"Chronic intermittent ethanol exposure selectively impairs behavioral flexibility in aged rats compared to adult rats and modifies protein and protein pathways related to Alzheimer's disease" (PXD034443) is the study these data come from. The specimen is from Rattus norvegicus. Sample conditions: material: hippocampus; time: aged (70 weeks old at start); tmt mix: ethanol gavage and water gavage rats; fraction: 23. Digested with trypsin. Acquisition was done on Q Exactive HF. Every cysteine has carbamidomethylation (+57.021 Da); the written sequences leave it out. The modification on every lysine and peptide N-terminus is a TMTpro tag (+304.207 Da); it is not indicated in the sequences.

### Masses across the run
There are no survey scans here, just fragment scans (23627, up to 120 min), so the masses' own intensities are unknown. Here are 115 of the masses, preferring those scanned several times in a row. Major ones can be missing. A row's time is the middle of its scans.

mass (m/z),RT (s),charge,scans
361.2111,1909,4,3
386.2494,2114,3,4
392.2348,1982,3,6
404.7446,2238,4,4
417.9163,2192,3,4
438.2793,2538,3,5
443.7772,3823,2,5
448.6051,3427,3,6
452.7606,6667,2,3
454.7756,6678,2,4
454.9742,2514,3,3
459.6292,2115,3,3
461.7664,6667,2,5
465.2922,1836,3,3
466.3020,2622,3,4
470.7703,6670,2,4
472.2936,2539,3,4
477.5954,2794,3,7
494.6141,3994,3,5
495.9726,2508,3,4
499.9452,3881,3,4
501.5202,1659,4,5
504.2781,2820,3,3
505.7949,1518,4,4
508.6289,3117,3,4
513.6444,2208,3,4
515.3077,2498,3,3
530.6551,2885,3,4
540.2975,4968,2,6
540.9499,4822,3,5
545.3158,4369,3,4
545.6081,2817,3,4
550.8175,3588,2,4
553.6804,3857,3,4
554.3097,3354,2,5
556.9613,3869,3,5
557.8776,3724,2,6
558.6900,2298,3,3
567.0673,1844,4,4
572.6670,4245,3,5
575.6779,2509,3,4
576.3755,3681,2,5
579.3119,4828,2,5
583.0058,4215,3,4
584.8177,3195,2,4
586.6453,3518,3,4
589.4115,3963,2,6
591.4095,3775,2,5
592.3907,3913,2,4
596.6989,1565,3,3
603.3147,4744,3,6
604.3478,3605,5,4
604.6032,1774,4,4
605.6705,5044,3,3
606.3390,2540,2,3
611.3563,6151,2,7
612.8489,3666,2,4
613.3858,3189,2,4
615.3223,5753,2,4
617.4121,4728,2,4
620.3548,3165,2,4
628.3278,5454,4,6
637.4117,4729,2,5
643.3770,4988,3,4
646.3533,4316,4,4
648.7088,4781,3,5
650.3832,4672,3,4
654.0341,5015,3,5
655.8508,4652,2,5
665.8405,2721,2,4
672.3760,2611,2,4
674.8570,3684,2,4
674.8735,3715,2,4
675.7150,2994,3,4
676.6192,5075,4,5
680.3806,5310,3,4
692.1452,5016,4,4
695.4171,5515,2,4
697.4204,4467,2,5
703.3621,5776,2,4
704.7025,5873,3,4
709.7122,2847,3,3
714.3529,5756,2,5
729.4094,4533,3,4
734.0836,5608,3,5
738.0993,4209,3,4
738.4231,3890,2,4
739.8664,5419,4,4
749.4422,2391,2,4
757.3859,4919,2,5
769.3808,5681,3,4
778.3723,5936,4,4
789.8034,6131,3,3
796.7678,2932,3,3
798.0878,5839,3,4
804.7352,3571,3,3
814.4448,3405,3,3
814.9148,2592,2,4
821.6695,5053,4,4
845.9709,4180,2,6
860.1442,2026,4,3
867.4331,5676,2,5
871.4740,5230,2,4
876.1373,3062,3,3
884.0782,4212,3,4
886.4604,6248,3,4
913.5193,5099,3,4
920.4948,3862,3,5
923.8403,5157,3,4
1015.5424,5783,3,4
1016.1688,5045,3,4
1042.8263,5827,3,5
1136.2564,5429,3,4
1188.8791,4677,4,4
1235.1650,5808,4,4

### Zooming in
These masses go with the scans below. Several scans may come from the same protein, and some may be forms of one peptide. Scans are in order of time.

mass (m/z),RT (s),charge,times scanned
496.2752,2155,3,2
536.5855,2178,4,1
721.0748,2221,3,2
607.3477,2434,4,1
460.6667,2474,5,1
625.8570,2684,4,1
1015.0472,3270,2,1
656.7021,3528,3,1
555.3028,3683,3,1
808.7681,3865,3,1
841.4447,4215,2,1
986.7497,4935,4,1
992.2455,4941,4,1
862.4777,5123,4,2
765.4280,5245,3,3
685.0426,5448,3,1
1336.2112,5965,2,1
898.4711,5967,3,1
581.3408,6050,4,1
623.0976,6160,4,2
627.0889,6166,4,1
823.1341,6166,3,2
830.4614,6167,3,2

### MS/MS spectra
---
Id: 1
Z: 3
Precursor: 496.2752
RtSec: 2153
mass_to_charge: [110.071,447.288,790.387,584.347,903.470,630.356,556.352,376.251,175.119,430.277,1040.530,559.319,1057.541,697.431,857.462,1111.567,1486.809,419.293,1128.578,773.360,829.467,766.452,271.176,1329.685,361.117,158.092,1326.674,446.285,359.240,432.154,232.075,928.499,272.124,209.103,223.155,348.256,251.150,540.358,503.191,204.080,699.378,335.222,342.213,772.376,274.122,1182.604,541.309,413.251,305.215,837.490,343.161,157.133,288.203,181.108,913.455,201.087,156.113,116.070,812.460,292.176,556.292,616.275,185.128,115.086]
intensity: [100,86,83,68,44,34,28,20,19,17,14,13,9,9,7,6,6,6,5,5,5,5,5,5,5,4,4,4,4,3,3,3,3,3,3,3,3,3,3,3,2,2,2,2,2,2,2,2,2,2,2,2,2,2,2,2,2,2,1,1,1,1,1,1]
Fragment ions:
mz,ion
175.119,y1+ +R
288.203,y2+ +L
359.240,y3+ +A
430.277,y4+ +A
559.319,y5+ +E
630.356,y6+ +A
790.387,y7+ +C
903.470,y8+ +L
1040.530,y9+ +H
1111.567,y10+ +A
556.292,y10++
376.251,b1+ +A
447.288,b2+ +A
584.347,b3+ +H
697.431,b4+ +L
857.462,b5+ +C
928.499,b6+ +A
1057.541,b7+ +E
1128.578,b8+ +A
158.092,y1-NH3+
271.176,y2-NH3+
342.213,y3-NH3+
413.251,y4-NH3+
541.309,y5-H2O+
772.376,y7-H2O+
773.360,y7-NH3+
348.256,a1+
419.293,a2+
556.352,a3+
829.467,a5+
1486.809,parent+
157.133,AL-CO internal
181.108,AH-CO internal
185.128,AL internal
201.087,AE internal
204.080,CA-CO internal
209.103,AH internal
223.155,HL-CO internal
232.075,CA internal
251.150,HL internal
272.124,AEA internal
274.122,LC internal
343.161,AEAA internal
361.117,CAE internal
432.154,CAEA internal
110.071,imm. H
305.215,cleaved tag
Best match: AAHLCAEAALR
Estimated probability: 0.99
From: Proliferation-associated protein 2G4 (Pa2g4, Q6AYD3)

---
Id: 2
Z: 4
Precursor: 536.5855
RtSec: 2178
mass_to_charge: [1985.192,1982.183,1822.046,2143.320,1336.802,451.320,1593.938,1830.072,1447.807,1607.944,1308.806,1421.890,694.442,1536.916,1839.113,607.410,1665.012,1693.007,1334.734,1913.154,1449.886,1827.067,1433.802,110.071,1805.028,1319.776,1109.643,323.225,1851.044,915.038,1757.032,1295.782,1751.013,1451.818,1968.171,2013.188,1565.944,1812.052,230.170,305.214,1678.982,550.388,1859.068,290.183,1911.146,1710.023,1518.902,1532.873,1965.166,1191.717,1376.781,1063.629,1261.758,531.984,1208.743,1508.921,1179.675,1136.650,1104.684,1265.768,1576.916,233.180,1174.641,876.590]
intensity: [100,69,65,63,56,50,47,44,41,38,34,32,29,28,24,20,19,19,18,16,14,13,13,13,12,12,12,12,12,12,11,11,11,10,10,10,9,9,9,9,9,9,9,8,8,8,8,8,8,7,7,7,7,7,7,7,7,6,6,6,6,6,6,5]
Fragment ions:
mz,ion
451.320,y1+ +K
550.388,y2+ +V
607.410,y3+ +G
694.442,y4+ +S
1208.743,b5+
1336.802,b6+ +Q
1449.886,b7+ +I
1536.916,b8+ +S
1593.938,b9+ +G
531.984,b9+++
1693.007,b10+ +V
876.590,b2-NH3+
1104.684,b4-NH3+
1191.717,b5-NH3+
1319.776,b6-NH3+
1518.902,b8-H2O+
1576.916,b9-NH3+
1308.806,a6+
1421.890,a7+
1508.921,a8+
1565.944,a9+
1665.012,a10+
2143.320,parent+
305.214,cleaved tag
Best match: KRPMSQISGVK
Estimated probability: 0.99
From: 3',5'-cyclic-AMP phosphodiesterase 4D (Pde4d, P14270)

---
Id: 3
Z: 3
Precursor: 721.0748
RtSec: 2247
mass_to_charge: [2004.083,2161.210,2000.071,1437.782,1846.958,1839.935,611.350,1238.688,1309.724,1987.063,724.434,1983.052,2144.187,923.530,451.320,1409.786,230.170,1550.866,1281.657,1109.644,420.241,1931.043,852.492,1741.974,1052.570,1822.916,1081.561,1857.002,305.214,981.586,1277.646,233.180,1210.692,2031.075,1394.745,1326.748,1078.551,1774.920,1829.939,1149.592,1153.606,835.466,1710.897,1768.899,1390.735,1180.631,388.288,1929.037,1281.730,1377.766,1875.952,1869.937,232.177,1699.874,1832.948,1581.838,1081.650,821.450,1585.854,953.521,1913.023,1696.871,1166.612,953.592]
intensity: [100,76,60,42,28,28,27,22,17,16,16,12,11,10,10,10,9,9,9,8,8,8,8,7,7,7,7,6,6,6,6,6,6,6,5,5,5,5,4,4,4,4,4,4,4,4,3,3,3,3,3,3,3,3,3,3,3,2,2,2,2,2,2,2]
Fragment ions:
mz,ion
451.320,y1+ +K
611.350,y2+ +C
724.434,y3+ +I
852.492,y4+ +Q
923.530,y5+ +A
1052.570,y6+ +E
1180.631,y7+ +Q
1741.974,y9+ +KE
420.241,b1+ +N[Deamidated]
981.586,b3+ +KE
1109.644,b4+ +Q
1238.688,b5+ +E
1309.724,b6+ +A
1437.782,b7+ +Q
1550.866,b8+ +I
1710.897,b9+ +C
835.466,y4-NH3+
953.592,a3+
1081.650,a4+
1210.692,a5+
1281.730,a6+
1409.786,a7+
2161.210,parent+
305.214,cleaved tag
Best match: N[Deamidated]KEQEAQICK
Estimated probability: 0.99
From: Gap junction protein (Gjc3, F1LPT0)

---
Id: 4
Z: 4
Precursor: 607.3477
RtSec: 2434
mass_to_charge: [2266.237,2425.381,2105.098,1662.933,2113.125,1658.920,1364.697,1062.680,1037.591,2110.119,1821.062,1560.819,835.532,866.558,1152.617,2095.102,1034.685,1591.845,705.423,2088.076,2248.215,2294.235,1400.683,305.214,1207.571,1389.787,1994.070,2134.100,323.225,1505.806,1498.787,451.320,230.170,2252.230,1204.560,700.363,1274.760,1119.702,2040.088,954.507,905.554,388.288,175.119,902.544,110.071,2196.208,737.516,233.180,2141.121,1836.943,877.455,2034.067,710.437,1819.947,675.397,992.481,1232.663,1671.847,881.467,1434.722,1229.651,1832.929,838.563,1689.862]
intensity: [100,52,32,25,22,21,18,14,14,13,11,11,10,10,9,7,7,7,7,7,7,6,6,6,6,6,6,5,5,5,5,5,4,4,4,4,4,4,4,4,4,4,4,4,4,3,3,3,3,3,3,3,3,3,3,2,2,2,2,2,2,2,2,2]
Fragment ions:
mz,ion
451.320,y1+ +K
835.532,y4+ +LDR
1037.591,y6+ +SD
1152.617,y7+ +D
1364.697,y9+ +PD
1560.819,y11+ +PV
1689.862,y12+ +E
737.516,b1+ +K
866.558,b2+ +E
1062.680,b4+ +PV
1274.760,b6+ +PD
1389.787,b7+ +D
1591.845,b9+ +SD
1819.947,b11+ +LD
705.423,y3-NH3+
1671.847,y12-H2O+
838.563,a2+
1034.685,a4+
305.214,cleaved tag
Best match: KEPVPDDSDLDRK
Estimated probability: 0.99
From: Cytoplasmic dynein 1 intermediate chain 1 (Dync1i1, Q63100)

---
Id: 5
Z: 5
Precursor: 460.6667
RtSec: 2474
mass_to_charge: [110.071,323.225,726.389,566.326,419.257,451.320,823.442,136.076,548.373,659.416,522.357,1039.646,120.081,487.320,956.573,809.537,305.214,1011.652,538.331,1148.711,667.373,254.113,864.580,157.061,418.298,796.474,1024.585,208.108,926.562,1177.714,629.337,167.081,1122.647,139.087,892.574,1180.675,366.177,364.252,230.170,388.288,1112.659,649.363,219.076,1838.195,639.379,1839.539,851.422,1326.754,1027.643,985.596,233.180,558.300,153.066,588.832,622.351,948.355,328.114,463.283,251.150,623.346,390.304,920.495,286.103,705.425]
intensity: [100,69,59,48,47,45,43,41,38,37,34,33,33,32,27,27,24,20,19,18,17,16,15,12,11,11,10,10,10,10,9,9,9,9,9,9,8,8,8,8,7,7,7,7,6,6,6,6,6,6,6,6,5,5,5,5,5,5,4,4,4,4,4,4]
Fragment ions: none
Best match: unidentified

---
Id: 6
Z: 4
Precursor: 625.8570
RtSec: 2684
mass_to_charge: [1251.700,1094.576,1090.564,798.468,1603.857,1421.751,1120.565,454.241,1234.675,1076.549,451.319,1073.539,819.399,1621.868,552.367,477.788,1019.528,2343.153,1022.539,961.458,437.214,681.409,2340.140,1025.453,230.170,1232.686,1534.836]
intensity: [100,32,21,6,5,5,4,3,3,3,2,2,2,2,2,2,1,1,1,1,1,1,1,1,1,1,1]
Fragment ions:
mz,ion
451.319,y1+ +K
552.367,y2+ +T
681.409,y3+ +E
1421.751,b7+
1534.836,b8+ +L
1621.868,b9+ +S
1603.857,b9-H2O+
Best match: HKDTTDDLSVVETK
Estimated probability: 0.90
From: Gap junction protein (Gjc3, F1LPT0)

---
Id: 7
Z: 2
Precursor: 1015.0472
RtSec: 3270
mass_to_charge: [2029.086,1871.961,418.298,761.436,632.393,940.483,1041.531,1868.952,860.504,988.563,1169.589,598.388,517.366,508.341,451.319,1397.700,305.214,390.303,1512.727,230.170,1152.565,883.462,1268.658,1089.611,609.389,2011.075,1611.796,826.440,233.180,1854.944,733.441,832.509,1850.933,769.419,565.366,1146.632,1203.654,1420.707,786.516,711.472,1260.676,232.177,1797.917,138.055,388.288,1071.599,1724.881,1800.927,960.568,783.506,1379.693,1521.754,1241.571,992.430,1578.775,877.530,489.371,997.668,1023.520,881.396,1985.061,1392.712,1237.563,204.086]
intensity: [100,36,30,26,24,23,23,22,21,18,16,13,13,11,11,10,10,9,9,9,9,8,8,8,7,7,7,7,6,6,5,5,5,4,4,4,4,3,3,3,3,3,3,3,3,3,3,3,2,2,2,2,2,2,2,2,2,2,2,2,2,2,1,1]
Fragment ions:
mz,ion
451.319,y1+ +K
508.341,y2+ +G
609.389,y3+ +T
769.419,y4+ +C
826.440,y5+ +G
883.462,y6+ +G
940.483,y7+ +G
1041.531,y8+ +T
1169.589,y9+ +Q
1268.658,y10+ +V
1397.700,y11+ +E
1512.727,y12+ +D
1611.796,y13+ +V
418.298,b1+ +L
517.366,b2+ +V
632.393,b3+ +D
761.436,b4+ +E
860.504,b5+ +V
988.563,b6+ +Q
1089.611,b7+ +T
1146.632,b8+ +G
1203.654,b9+ +G
1260.676,b10+ +G
1420.707,b11+ +C
1521.754,b12+ +T
1578.775,b13+ +G
1023.520,y8-H2O+
1152.565,y9-NH3+
1379.693,y11-H2O+
1071.599,b7-H2O+
390.303,a1+
489.371,a2+
733.441,a4+
832.509,a5+
960.568,a6+
1392.712,a11+
2029.086,parent+
305.214,cleaved tag
Best match: LVDEVQTGGGCTGK
Estimated probability: 0.99
From: 4-aminobutyrate aminotransferase, mitochondrial (Abat, P50554)

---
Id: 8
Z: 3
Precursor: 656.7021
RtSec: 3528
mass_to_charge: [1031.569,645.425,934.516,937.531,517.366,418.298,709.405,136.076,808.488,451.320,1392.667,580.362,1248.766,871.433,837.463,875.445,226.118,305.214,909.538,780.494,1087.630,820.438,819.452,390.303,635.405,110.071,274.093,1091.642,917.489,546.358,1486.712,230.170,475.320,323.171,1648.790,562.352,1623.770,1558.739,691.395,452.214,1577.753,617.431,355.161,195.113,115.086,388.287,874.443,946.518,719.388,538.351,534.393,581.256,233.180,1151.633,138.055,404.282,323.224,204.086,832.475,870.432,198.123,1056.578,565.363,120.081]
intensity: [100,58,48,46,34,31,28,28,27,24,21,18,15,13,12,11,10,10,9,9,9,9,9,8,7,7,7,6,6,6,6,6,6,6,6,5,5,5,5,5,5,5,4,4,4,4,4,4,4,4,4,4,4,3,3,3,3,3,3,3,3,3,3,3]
Fragment ions:
mz,ion
451.320,y1+ +K
580.362,y2+ +E
709.405,y3+ +E
837.463,y4+ +Q
934.516,y5+ +P
1031.569,y6+ +P
418.298,b1+ +L
517.366,b2+ +V
645.425,b3+ +Q
808.488,b4+ +Y
937.531,b5+ +E
562.352,y2-H2O+
691.395,y3-H2O+
819.452,y4-H2O+
820.438,y4-NH3+
917.489,y5-NH3+
390.303,a1+
617.431,a3+
780.494,a4+
909.538,a5+
195.113,PP internal
198.123,PQ-CO internal
226.118,PQ internal
323.171,PPQ internal
355.161,PQE internal
452.214,EPPQ internal
581.256,PPQEE internal
136.076,imm. Y
305.214,cleaved tag
Best match: LVQYEPPQEEK
Estimated probability: 0.99
From: RCG31143 (Mycbp, A6IS38)

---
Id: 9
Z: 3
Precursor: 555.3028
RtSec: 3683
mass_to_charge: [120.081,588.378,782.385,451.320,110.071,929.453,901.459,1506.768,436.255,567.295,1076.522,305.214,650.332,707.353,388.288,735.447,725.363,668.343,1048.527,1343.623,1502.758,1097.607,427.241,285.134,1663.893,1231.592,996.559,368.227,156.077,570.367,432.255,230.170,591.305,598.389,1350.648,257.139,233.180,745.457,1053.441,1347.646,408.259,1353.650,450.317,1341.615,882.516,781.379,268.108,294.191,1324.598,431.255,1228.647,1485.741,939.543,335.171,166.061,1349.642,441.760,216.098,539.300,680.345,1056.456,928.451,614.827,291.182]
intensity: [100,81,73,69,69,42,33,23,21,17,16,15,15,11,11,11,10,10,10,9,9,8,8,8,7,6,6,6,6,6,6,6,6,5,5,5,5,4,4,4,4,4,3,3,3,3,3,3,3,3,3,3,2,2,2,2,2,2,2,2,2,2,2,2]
Fragment ions:
mz,ion
451.320,y1+ +K
588.378,y2+ +H
735.447,y3+ +F
368.227,y3++
882.516,y4+ +F
441.760,y4++
939.543,y5+ +G
996.559,y6+ +G
1097.607,y7+ +T
1228.647,y8+ +M
614.827,y8++
436.255,b1+ +M
567.295,b2+ +M
668.343,b3+ +T
725.363,b4+ +G
782.385,b5+ +G
929.453,b6+ +F
1076.522,b7+ +F
570.367,y2-H2O+
650.332,b3-H2O+
707.353,b4-H2O+
408.259,a1+
539.300,a2+
901.459,a6+
1048.527,a7+
1663.893,parent+
216.098,TGG internal
257.139,FH-CO internal
285.134,FH internal
110.071,imm. H
120.081,imm. F
305.214,cleaved tag
Best match: MMTGGFFHK
Estimated probability: 0.99
From: 4-aminobutyrate aminotransferase, mitochondrial (Abat, P50554)

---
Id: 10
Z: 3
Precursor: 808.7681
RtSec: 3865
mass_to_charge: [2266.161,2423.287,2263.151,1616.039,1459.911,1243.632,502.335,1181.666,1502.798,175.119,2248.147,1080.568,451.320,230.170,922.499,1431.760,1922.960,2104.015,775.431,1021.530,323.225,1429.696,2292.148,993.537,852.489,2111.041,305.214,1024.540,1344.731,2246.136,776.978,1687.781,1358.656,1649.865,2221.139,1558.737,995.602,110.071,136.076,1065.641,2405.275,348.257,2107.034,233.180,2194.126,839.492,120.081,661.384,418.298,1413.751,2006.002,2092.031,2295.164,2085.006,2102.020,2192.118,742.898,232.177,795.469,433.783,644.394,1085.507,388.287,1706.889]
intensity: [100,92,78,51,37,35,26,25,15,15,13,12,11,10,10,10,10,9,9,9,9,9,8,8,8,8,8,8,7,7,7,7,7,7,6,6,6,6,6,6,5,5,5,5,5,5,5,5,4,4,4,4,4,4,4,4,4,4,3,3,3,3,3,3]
Fragment ions:
mz,ion
175.119,y1+ +R
502.335,y4+ +TLI
775.431,y7+ +GTD
922.499,y8+ +F
993.537,y9+ +A
1080.568,y10+ +S
1243.632,y11+ +Y
1358.656,y12+ +D
1429.696,y13+ +A
1558.737,y14+ +E
1687.781,y15+ +E
433.783,b2++ +KE
995.602,b3+ +E
1181.666,b5+ +AD
1344.731,b6+ +Y
1431.760,b7+ +S
1502.798,b8+ +A
1649.865,b9+ +F
1706.889,b10+ +G
1922.960,b12+ +TD
1413.751,b7-H2O+
742.898,b8-H2O++
2006.002,b13-H2O+
120.081,imm. F
136.076,imm. Y
305.214,cleaved tag
Best match: KEEADYSAFGTDTLIR
Estimated probability: 0.99
From: Par-6 (Partitioning defective 6) homolog beta (C. elegans) (Predicted) (Pard6b, A6JXM9)

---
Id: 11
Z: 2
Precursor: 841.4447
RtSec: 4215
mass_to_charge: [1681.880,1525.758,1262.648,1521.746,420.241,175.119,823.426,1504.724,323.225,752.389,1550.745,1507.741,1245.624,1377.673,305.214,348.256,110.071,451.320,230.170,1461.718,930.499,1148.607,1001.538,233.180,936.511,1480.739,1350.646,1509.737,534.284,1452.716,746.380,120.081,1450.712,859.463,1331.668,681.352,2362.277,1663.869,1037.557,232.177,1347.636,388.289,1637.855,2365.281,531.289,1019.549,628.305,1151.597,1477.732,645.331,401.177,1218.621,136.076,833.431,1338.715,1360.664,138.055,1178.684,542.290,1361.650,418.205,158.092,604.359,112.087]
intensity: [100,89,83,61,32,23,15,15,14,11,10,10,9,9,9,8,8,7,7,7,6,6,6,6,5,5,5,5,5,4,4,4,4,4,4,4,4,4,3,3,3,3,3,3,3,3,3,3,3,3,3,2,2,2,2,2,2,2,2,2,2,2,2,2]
Fragment ions:
mz,ion
175.119,y1+ +R
418.205,y3+ +QD
531.289,y4+ +L
645.331,y5+ +N
746.380,y6+ +T
859.463,y7+ +L
930.499,y8+ +A
1001.538,y9+ +A
1148.607,y10+ +F
1262.648,y11+ +N
420.241,b1+ +N[Deamidated]
534.284,b2+ +N
681.352,b3+ +F
752.389,b4+ +A
823.426,b5+ +A
936.511,b6+ +L
1037.557,b7+ +T
1151.597,b8+ +N
158.092,y1-NH3+
401.177,y3-NH3+
628.305,y5-NH3+
1245.624,y11-NH3+
1019.549,b7-H2O+
1681.880,parent+
112.087,imm. R-NH3
120.081,imm. F
305.214,cleaved tag
Best match: N[Deamidated]NFAALTNLQDR
Estimated probability: 0.99
From: 3',5'-cyclic-AMP phosphodiesterase 4D (Pde4d, P14270)

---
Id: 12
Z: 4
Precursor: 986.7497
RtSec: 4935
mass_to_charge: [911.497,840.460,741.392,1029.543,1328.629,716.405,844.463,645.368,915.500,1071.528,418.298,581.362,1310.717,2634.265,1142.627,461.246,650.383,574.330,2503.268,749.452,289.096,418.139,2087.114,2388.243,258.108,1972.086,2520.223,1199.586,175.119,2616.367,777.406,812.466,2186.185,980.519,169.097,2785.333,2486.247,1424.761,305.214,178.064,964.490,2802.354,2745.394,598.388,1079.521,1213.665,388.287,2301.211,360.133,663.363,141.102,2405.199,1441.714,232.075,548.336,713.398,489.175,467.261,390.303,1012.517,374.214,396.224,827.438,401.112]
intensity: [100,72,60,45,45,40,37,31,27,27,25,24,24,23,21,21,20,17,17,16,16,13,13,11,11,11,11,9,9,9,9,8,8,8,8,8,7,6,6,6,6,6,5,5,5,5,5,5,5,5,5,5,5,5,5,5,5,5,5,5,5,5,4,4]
Fragment ions:
mz,ion
175.119,y1+ +R
374.214,y3+ +QA
461.246,y4+ +S
574.330,y5+ +L
645.368,y6+ +A
716.405,y7+ +A
844.463,y8+ +Q
915.500,y9+ +A
1029.543,y10+ +N
1142.627,y11+ +L
1213.665,y12+ +A
1310.717,y13+ +P
1424.761,y14+ +N
1972.086,y16+ +KD
2087.114,y17+ +D
2186.185,y18+ +V
2301.211,y19+ +D
2388.243,y20+ +S
2503.268,y21+ +D
2616.367,y22+ +L
2745.394,y23+ +E
418.298,b1+ +I
581.362,b2+ +Y
741.392,b3+ +C
840.460,b4+ +V
911.497,b5+ +A
1071.528,b6+ +C
1199.586,b7+ +Q
1328.629,b8+ +E
1441.714,b9+ +L
2405.199,b15+
2520.223,b16+ +D
2634.265,b17+ +N
2802.354,b19+ +PA
827.438,y8-NH3+
1012.517,y10-NH3+
2486.247,y21-NH3+
2785.333,b19-NH3+
390.303,a1+
713.398,a3+
812.466,a4+
141.102,PA-CO internal
169.097,PA internal
232.075,AC internal
258.108,QE internal
289.096,CQ internal
360.133,ACQ internal
396.224,NPAL internal
418.139,CQE internal
467.261,PALNA internal
489.175,ACQE internal
548.336,DK internal
663.363,DKD internal
777.406,DKDN internal
305.214,cleaved tag
Best match: IYCVACQELDSDVDKDNPALNAQAALSQAR
Estimated probability: 0.99
From: Mammary tumor virus receptor 2, isoform CRA_a (Znrd2, A6HZ96)

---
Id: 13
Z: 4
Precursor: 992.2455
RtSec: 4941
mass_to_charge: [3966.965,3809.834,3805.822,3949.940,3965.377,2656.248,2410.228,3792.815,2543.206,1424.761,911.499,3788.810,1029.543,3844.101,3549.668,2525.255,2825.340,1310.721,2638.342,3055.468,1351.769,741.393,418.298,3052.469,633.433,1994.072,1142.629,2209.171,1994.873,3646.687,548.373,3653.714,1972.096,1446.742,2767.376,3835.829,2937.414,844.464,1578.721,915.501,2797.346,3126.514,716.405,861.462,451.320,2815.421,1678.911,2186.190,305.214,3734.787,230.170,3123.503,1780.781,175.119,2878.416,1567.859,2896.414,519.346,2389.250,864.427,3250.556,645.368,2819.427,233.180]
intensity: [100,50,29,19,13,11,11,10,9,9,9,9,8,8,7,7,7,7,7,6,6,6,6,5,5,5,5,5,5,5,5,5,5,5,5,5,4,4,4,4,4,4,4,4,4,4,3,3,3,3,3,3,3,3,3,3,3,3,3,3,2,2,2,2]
Relative to scan 12, the neutral mass is about 21.98 Da heavier. Recurring here: that scan's y8+, y9+, y10+, y11+, y13+, y14+, y16+ and y18+. Shifted by that mass: that scan's b17+ to 2656.248, y20+ to 2410.228, y21+ to 2525.255, y22+ to 2638.342, y23+ to 2767.376.
Fragment ions:
mz,ion
175.119,y1+ +R
645.368,y6+
716.405,y7+ +A
844.464,y8+ +Q
915.501,y9+ +A
1029.543,y10+ +N
1142.629,y11+ +L
1310.721,y13+ +PA
1424.761,y14+ +N
1972.096,y16+ +KD
2186.190,y18+ +VD
2410.228,y20+ +SD[Cation:Na]
2525.255,y21+ +D
2638.342,y22+ +L
2767.376,y23+ +E
3055.468,y25+ +CQ
3126.514,y26+ +A
418.298,b1+ +I
741.393,b3+ +YC
911.499,b5+ +VA
1780.781,b12+
1994.873,b14+ +VD
2656.248,b17+ +KDN
2937.414,b20+ +PAL
3250.556,b23+ +NAQ
2878.416,y24-NH3+
305.214,cleaved tag
Best match: IYCVACQELDSDVDKDNPALNAQAALSQAR, carrying a sodium ion in place of a proton (+21.982 Da) at an undetermined site
Estimated probability: 0.90
From: Mammary tumor virus receptor 2, isoform CRA_a (Znrd2, A6HZ96)

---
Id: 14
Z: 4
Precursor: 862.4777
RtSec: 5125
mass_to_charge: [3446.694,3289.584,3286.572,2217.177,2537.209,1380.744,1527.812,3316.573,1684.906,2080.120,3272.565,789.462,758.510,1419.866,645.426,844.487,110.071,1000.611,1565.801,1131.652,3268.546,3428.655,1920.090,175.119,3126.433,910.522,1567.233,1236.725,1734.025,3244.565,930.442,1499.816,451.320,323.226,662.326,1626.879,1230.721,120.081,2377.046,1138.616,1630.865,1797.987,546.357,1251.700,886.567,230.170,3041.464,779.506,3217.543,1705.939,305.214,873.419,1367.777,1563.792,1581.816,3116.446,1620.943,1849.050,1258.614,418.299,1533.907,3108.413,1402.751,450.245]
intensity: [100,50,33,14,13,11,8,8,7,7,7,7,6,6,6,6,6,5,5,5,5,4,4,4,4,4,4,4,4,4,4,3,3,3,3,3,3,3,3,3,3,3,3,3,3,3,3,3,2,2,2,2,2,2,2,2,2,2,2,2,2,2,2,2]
Fragment ions:
mz,ion
175.119,y1+ +R
789.462,y6+
1419.866,y9+ +PTK
1533.907,y10+ +N
1620.943,y11+ +S
1734.025,y12+ +L
1849.050,y13+ +D
1920.090,y14+ +A
2080.120,y15+ +C
2217.177,y16+ +H
418.299,b1+ +I
546.357,b2+ +Q
645.426,b3+ +V
758.510,b4+ +L
886.567,b5+ +Q
1000.611,b6+ +N
1131.652,b7+ +M
1230.721,b8+ +V
1367.777,b9+ +H
1527.812,b10+ +C
1581.816,b11-NH3+
1499.816,a10+
110.071,imm. H
305.214,cleaved tag
Best match: IQVLQNMVHCADLSNPTKPLQLYR
Estimated probability: 0.99
From: 3',5'-cyclic-AMP phosphodiesterase 4D (Pde4d, P14270)

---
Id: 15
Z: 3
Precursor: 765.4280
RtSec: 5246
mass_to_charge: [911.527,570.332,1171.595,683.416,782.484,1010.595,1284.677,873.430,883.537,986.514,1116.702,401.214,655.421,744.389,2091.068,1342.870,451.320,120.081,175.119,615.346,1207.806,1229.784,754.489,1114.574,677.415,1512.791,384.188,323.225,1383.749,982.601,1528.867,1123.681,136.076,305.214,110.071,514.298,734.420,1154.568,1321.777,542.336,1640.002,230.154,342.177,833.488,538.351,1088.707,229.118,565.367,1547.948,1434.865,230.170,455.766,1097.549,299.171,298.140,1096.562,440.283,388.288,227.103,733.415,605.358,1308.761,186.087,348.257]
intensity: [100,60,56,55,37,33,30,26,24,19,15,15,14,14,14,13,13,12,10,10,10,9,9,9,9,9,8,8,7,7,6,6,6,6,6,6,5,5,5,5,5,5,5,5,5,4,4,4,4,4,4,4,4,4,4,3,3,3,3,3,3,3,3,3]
Fragment ions:
mz,ion
175.119,y1+ +R
401.214,y3+ +PE
514.298,y4+ +L
615.346,y5+ +T
744.389,y6+ +E
873.430,y7+ +E
986.514,y8+ +L
1114.574,y9+ +Q
1171.595,y10+ +G
1284.677,y11+ +I
1383.749,y12+ +V
1512.791,y13+ +E
570.332,b2+ +HQ
683.416,b3+ +L
782.484,b4+ +V
911.527,b5+ +E
1010.595,b6+ +V
1123.681,b7+ +I
1308.761,b9+ +GQ
384.188,y3-NH3+
299.171,y5-H2O++
1096.562,y9-H2O+
1097.549,y9-NH3+
1154.568,y10-NH3+
542.336,a2+
655.421,a3+
754.489,a4+
883.537,a5+
982.601,a6+
186.087,GQ internal
227.103,PE internal
229.118,VE internal
110.071,imm. H
305.214,cleaved tag
Best match: HQLVEVIGQLEETLPER
Estimated probability: 0.99
From: Synemin (Synm, G3V9G5)

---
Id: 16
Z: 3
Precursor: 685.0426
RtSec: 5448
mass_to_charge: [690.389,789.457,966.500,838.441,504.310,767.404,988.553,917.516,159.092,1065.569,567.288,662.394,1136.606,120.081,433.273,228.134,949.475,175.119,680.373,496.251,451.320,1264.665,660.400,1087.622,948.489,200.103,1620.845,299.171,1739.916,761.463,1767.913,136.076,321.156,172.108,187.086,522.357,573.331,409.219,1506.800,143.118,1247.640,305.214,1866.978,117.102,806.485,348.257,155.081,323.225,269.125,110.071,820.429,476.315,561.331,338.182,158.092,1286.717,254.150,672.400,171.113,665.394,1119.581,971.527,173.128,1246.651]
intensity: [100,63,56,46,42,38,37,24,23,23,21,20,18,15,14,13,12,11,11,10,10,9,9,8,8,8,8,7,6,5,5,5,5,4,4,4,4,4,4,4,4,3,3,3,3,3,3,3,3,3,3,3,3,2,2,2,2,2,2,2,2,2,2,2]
Fragment ions:
mz,ion
175.119,y1+ +R
338.182,y2+ +Y
409.219,y3+ +A
496.251,y4+ +S
567.288,y5+ +A
680.373,y6+ +I
767.404,y7+ +S
838.441,y8+ +A
966.500,y9+ +Q
1065.569,y10+ +V
1136.606,y11+ +A
1264.665,y12+ +Q
1620.845,y15+ +AWV
433.273,b1+ +Q
504.310,b2+ +A
690.389,b3+ +W
789.457,b4+ +V
917.516,b5+ +Q
988.553,b6+ +A
1087.622,b7+ +V
1286.717,b9+ +QA
158.092,y1-NH3+
321.156,y2-NH3+
820.429,y8-H2O+
948.489,y9-H2O+
949.475,y9-NH3+
1119.581,y11-NH3+
1246.651,y12-H2O+
1247.640,y12-NH3+
971.527,b6-NH3+
476.315,a2+
662.394,a3+
761.463,a4+
143.118,AV-CO internal
171.113,AV internal
172.108,QA-CO internal
200.103,QA internal
228.134,VQ internal
299.171,VQA internal
136.076,imm. Y
159.092,imm. W
305.214,cleaved tag
Best match: QAWVQAVQASIASAYR
Estimated probability: 0.99
From: Arf-GAP with coiled-coil, ANK repeat and PH domain-containing protein (Acap3, A0A8I6A5L6)

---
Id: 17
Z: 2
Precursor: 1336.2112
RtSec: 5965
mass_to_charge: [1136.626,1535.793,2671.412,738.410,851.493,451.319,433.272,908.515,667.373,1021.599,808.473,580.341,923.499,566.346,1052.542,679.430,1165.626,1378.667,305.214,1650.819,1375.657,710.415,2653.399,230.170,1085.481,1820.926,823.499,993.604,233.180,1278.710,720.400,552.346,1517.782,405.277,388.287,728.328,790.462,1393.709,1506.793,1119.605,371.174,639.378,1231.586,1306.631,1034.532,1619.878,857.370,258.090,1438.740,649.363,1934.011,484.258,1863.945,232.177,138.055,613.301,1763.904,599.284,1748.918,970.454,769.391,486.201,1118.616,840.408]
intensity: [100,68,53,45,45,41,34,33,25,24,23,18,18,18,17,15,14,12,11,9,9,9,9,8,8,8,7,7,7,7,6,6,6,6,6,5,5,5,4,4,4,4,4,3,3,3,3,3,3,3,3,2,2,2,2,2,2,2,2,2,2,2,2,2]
Fragment ions:
mz,ion
451.319,y1+ +K
566.346,y2+ +D
679.430,y3+ +L
808.473,y4+ +E
923.499,y5+ +D
1052.542,y6+ +E
1165.626,y7+ +L
1278.710,y8+ +L
1438.740,y9+ +C
1535.793,y10+ +P
1650.819,y11+ +D
1763.904,y12+ +L
1820.926,y13+ +G
1934.011,y14+ +L
433.272,b1+ +Q
580.341,b2+ +F
667.373,b3+ +S
738.410,b4+ +A
851.493,b5+ +L
908.515,b6+ +G
1021.599,b7+ +L
1136.626,b8+ +D
1393.709,b10+ +PC
1506.793,b11+ +L
1619.878,b12+ +L
1748.918,b13+ +E
1863.945,b14+ +D
790.462,y4-H2O+
1034.532,y6-H2O+
1517.782,y10-H2O+
649.363,b3-H2O+
720.400,b4-H2O+
1118.616,b8-H2O+
1119.605,b8-NH3+
405.277,a1+
552.346,a2+
639.378,a3+
710.415,a4+
823.499,a5+
993.604,a7+
2671.412,parent+
258.090,PC internal
371.174,PCL internal
484.258,PCLL internal
486.201,LDPC internal
613.301,PCLLE internal
728.328,PCLLED internal
305.214,cleaved tag
Best match: QFSALGLDPCLLEDELDK
Estimated probability: 0.99
From: Sodium-dependent neutral amino acid transporter SLC6A17 (Slc6a17, P31662)

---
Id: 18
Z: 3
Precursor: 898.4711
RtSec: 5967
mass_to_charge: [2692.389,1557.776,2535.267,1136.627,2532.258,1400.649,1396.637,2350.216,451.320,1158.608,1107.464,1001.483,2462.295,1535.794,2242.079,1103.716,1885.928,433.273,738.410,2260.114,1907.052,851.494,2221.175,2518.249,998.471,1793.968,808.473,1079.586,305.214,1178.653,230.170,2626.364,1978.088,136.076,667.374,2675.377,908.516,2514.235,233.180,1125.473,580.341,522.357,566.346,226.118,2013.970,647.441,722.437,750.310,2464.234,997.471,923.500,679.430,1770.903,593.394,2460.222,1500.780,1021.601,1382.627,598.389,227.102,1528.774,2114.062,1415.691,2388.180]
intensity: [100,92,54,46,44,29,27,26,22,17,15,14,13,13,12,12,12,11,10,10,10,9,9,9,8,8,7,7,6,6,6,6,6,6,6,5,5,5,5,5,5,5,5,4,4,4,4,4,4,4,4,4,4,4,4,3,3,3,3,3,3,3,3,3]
Fragment ions: none
Best match: unassigned

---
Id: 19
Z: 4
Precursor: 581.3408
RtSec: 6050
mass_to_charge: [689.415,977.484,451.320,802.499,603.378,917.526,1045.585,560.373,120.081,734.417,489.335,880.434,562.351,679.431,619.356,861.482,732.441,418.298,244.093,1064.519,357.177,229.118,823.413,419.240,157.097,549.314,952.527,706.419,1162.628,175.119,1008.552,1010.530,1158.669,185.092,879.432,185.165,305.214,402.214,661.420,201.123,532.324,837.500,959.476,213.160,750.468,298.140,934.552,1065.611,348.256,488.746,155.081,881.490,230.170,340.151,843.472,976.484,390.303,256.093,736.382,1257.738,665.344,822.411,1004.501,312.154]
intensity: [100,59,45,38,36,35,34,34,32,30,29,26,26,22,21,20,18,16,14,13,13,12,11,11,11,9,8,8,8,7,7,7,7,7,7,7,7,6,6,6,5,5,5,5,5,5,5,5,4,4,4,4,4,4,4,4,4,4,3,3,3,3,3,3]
Fragment ions:
mz,ion
451.320,y1+ +K
679.431,y3+ +VE
750.468,y4+ +A
837.500,y5+ +S
952.527,y6+ +D
1065.611,y7+ +I
418.298,b1+ +L
489.335,b2+ +A
560.373,b3+ +A
689.415,b4+ +E
802.499,b5+ +L
917.526,b6+ +D
1045.585,b7+ +Q
1158.669,b8+ +L
1257.738,b9+ +V
562.351,y2-H2O+
661.420,y3-H2O+
390.303,a1+
185.165,LV-CO internal
201.123,LD-CO internal
213.160,LV internal
229.118,LD internal
244.093,DQ internal
357.177,LDQ internal
305.214,cleaved tag
Best match: LAAELDQLVIDSAVEK
Estimated probability: 0.99
From: Arf-GAP with coiled-coil, ANK repeat and PH domain-containing protein (Acap3, A0A8I6A5L6)

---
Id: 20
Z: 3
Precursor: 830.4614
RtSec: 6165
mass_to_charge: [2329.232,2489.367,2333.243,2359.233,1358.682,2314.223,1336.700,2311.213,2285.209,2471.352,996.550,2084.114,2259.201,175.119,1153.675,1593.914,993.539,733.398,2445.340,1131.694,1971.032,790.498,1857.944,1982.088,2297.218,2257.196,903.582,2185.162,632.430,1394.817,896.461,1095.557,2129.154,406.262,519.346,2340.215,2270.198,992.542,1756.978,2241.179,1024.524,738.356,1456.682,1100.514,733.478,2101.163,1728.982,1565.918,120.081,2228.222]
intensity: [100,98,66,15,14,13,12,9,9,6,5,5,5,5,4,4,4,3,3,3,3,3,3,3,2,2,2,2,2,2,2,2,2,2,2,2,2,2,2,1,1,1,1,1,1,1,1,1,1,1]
Fragment ions:
mz,ion
175.119,y1+ +R
733.398,y6+
896.461,y7+ +Y
1024.524,y8+ +Q
1095.557,y9+ +A
1336.700,y11+ +LQ
1857.944,y16+
1971.032,y17+ +L
2084.114,y18+ +L
406.262,b1+ +T
519.346,b2+ +L
632.430,b3+ +L
733.478,b4+ +T
790.498,b5+ +G
903.582,b6+ +L
1153.675,b8+ +LD[Cation:Na]
1394.817,b10+ +LQ
1593.914,b12+ +AQ
1756.978,b13+ +Y
1982.088,b15+ +PQ
2129.154,b16+ +F
2228.222,b17+ +V
1456.682,y12-NH3+
1565.918,a12+
1728.982,a13+
2101.163,a16+
2489.367,parent+
120.081,imm. F
Best match: TLLTGLLDLQAQYPQFVSR with a sodium ion in place of a proton (+21.982 Da); the site is not settled
Estimated probability: 0.90
From: 4-aminobutyrate aminotransferase, mitochondrial (Abat, P50554)

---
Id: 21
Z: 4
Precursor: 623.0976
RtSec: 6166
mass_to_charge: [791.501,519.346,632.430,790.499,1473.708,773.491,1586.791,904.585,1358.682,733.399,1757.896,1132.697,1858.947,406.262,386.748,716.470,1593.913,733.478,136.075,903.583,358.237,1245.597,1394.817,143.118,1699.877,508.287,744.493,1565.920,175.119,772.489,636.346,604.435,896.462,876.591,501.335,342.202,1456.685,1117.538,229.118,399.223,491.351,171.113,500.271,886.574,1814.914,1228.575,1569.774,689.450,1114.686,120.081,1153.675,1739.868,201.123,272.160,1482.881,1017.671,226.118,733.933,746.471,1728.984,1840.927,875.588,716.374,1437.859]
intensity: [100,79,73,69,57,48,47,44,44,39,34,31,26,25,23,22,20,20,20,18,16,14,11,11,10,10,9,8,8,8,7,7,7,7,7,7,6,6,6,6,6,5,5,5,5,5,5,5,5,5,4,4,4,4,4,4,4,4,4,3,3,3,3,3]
Same neutral mass as scan 20, at another charge and at about the same time. Shared peaks include scan 20's b5+, b6+, b8+, b10+, b12+, y1+, y6+ and y7+.
Fragment ions:
mz,ion
175.119,y1+ +R
508.287,y4+ +FVS
636.346,y5+ +Q
733.399,y6+ +P
896.462,y7+ +Y
1473.708,y12+
1586.791,y13+ +L
1699.877,y14+ +L
406.262,b1+ +T
519.346,b2+ +L
632.430,b3+ +L
733.478,b4+ +T
790.499,b5+ +G
903.583,b6+ +L
1153.675,b8+ +LD[Cation:Na]
1394.817,b10+ +LQ
1593.913,b12+ +AQ
716.374,y6-NH3+
1456.685,y12-NH3+
1569.774,y13-NH3+
1739.868,y15-NH3+
1840.927,y16-NH3+
501.335,b2-H2O+
772.489,b5-H2O+
491.351,a2+
604.435,a3+
875.588,a6+
1565.920,a12+
143.118,GL-CO internal
171.113,GL internal
226.118,PQ internal
272.160,LTG internal
120.081,imm. F
136.075,imm. Y
Best match: TLLTGLLDLQAQYPQFVSR, carrying a sodium ion in place of a proton (+21.982 Da) at an undetermined site
Estimated probability: 0.90
From: 4-aminobutyrate aminotransferase, mitochondrial (Abat, P50554)

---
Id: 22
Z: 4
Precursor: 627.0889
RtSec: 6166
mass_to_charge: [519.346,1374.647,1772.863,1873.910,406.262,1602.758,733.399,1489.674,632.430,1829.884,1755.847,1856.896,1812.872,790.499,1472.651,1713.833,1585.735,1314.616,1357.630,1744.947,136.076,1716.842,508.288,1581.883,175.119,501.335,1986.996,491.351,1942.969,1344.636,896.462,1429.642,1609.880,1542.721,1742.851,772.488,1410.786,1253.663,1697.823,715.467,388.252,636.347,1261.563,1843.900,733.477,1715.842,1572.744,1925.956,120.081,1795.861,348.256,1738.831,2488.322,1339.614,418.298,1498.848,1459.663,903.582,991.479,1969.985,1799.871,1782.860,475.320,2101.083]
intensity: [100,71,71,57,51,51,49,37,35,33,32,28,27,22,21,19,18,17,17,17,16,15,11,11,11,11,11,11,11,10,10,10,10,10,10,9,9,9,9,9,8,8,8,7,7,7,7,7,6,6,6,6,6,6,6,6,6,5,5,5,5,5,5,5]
Fragment ions: none
Best match: unidentified

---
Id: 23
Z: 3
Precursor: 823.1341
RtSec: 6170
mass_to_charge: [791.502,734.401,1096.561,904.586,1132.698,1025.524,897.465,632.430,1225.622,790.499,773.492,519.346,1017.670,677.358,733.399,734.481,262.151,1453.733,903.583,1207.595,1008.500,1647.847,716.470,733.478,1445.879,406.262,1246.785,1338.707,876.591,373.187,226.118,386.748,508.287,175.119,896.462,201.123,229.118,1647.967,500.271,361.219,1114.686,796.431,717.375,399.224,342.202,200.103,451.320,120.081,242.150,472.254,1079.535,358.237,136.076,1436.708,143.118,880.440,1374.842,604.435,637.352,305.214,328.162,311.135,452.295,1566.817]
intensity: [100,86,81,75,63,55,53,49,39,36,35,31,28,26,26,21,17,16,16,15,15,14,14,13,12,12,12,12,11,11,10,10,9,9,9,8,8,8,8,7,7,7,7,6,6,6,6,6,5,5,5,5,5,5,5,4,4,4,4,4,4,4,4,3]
Against scan 21, the neutral mass is about 21.98 Da lighter. The peaks in common include scan 21's b3+, b4+, b5+, b6+, y1+, y4+, y6+ and y7+.
Fragment ions:
mz,ion
175.119,y1+ +R
262.151,y2+ +S
361.219,y3+ +V
508.287,y4+ +F
733.399,y6+ +PQ
896.462,y7+ +Y
406.262,b1+ +T
519.346,b2+ +L
632.430,b3+ +L
733.478,b4+ +T
790.499,b5+ +G
903.583,b6+ +L
604.435,a3+
328.162,QAQ internal
342.202,LLD internal
373.187,PQF internal
399.224,GLLD internal
472.254,PQFV internal
120.081,imm. F
136.076,imm. Y
305.214,cleaved tag
Best match: TLLTGLLDLQAQYPQFVSR
Estimated probability: 0.99
From: 4-aminobutyrate aminotransferase, mitochondrial (Abat, P50554)

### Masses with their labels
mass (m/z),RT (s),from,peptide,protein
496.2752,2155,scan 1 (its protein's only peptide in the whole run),AAHLCAEAALR,Pa2g4 (rests on one peptide)
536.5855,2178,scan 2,KRPMSQISGVK,Pde4d
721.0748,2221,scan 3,N[Deamidated]KEQEAQICK,Gjc3
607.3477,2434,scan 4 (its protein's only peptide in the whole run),KEPVPDDSDLDRK,Dync1i1 (rests on one peptide)
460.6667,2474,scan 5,unknown,-
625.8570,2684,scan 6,HKDTTDDLSVVETK,Gjc3
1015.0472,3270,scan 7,LVDEVQTGGGCTGK,Abat
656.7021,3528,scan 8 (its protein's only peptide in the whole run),LVQYEPPQEEK,Mycbp (rests on one peptide)
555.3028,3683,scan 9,MMTGGFFHK,Abat
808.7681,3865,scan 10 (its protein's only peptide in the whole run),KEEADYSAFGTDTLIR,Pard6b (rests on one peptide)
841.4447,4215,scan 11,N[Deamidated]NFAALTNLQDR,Pde4d
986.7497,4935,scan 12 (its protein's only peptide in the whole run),IYCVACQELDSDVDKDNPALNAQAALSQAR,Znrd2 (rests on one peptide)
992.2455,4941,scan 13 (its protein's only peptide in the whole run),"IYCVACQELDSDVDKDNPALNAQAALSQAR plus a sodium ion in place of a proton (+21.982 Da), site not determined",Znrd2 (rests on one peptide)
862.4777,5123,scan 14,IQVLQNMVHCADLSNPTKPLQLYR,Pde4d
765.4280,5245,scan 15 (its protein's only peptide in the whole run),HQLVEVIGQLEETLPER,Synm (rests on one peptide)
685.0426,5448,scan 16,QAWVQAVQASIASAYR,Acap3
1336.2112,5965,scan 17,QFSALGLDPCLLEDELDK,Slc6a17
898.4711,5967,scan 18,unknown,-
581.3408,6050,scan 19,LAAELDQLVIDSAVEK,Acap3
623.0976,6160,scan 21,"TLLTGLLDLQAQYPQFVSR, carrying a sodium ion in place of a proton (+21.982 Da) at an undetermined site",Abat
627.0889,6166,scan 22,unknown,-
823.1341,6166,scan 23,TLLTGLLDLQAQYPQFVSR,Abat
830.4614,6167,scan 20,"TLLTGLLDLQAQYPQFVSR plus a sodium ion in place of a proton (+21.982 Da), site not determined",Abat

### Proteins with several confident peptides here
- Scans 2, 11 and 14: 3 peptides of 3',5'-cyclic-AMP phosphodiesterase 4D (Pde4d, P14270). These scans cover residues 233-244, 353-363 and 604-627 of its 803 residues.
- Scans 3 and 6: 2 peptides of Gap junction protein (Gjc3, F1LPT0). These scans cover residues 109-118 and 241-254 of its 257 residues.
- Scans 7, 9, 20, 21 and 23: 3 peptides of 4-aminobutyrate aminotransferase, mitochondrial (Abat, P50554). These scans cover residues 324-337, 359-367 and 414-432 of its 500 residues.
- Scans 16 and 19: 2 peptides of Arf-GAP with coiled-coil, ANK repeat and PH domain-containing protein (Acap3, A0A8I6A5L6). These scans cover residues 218-233 and 352-367 of its 910 residues.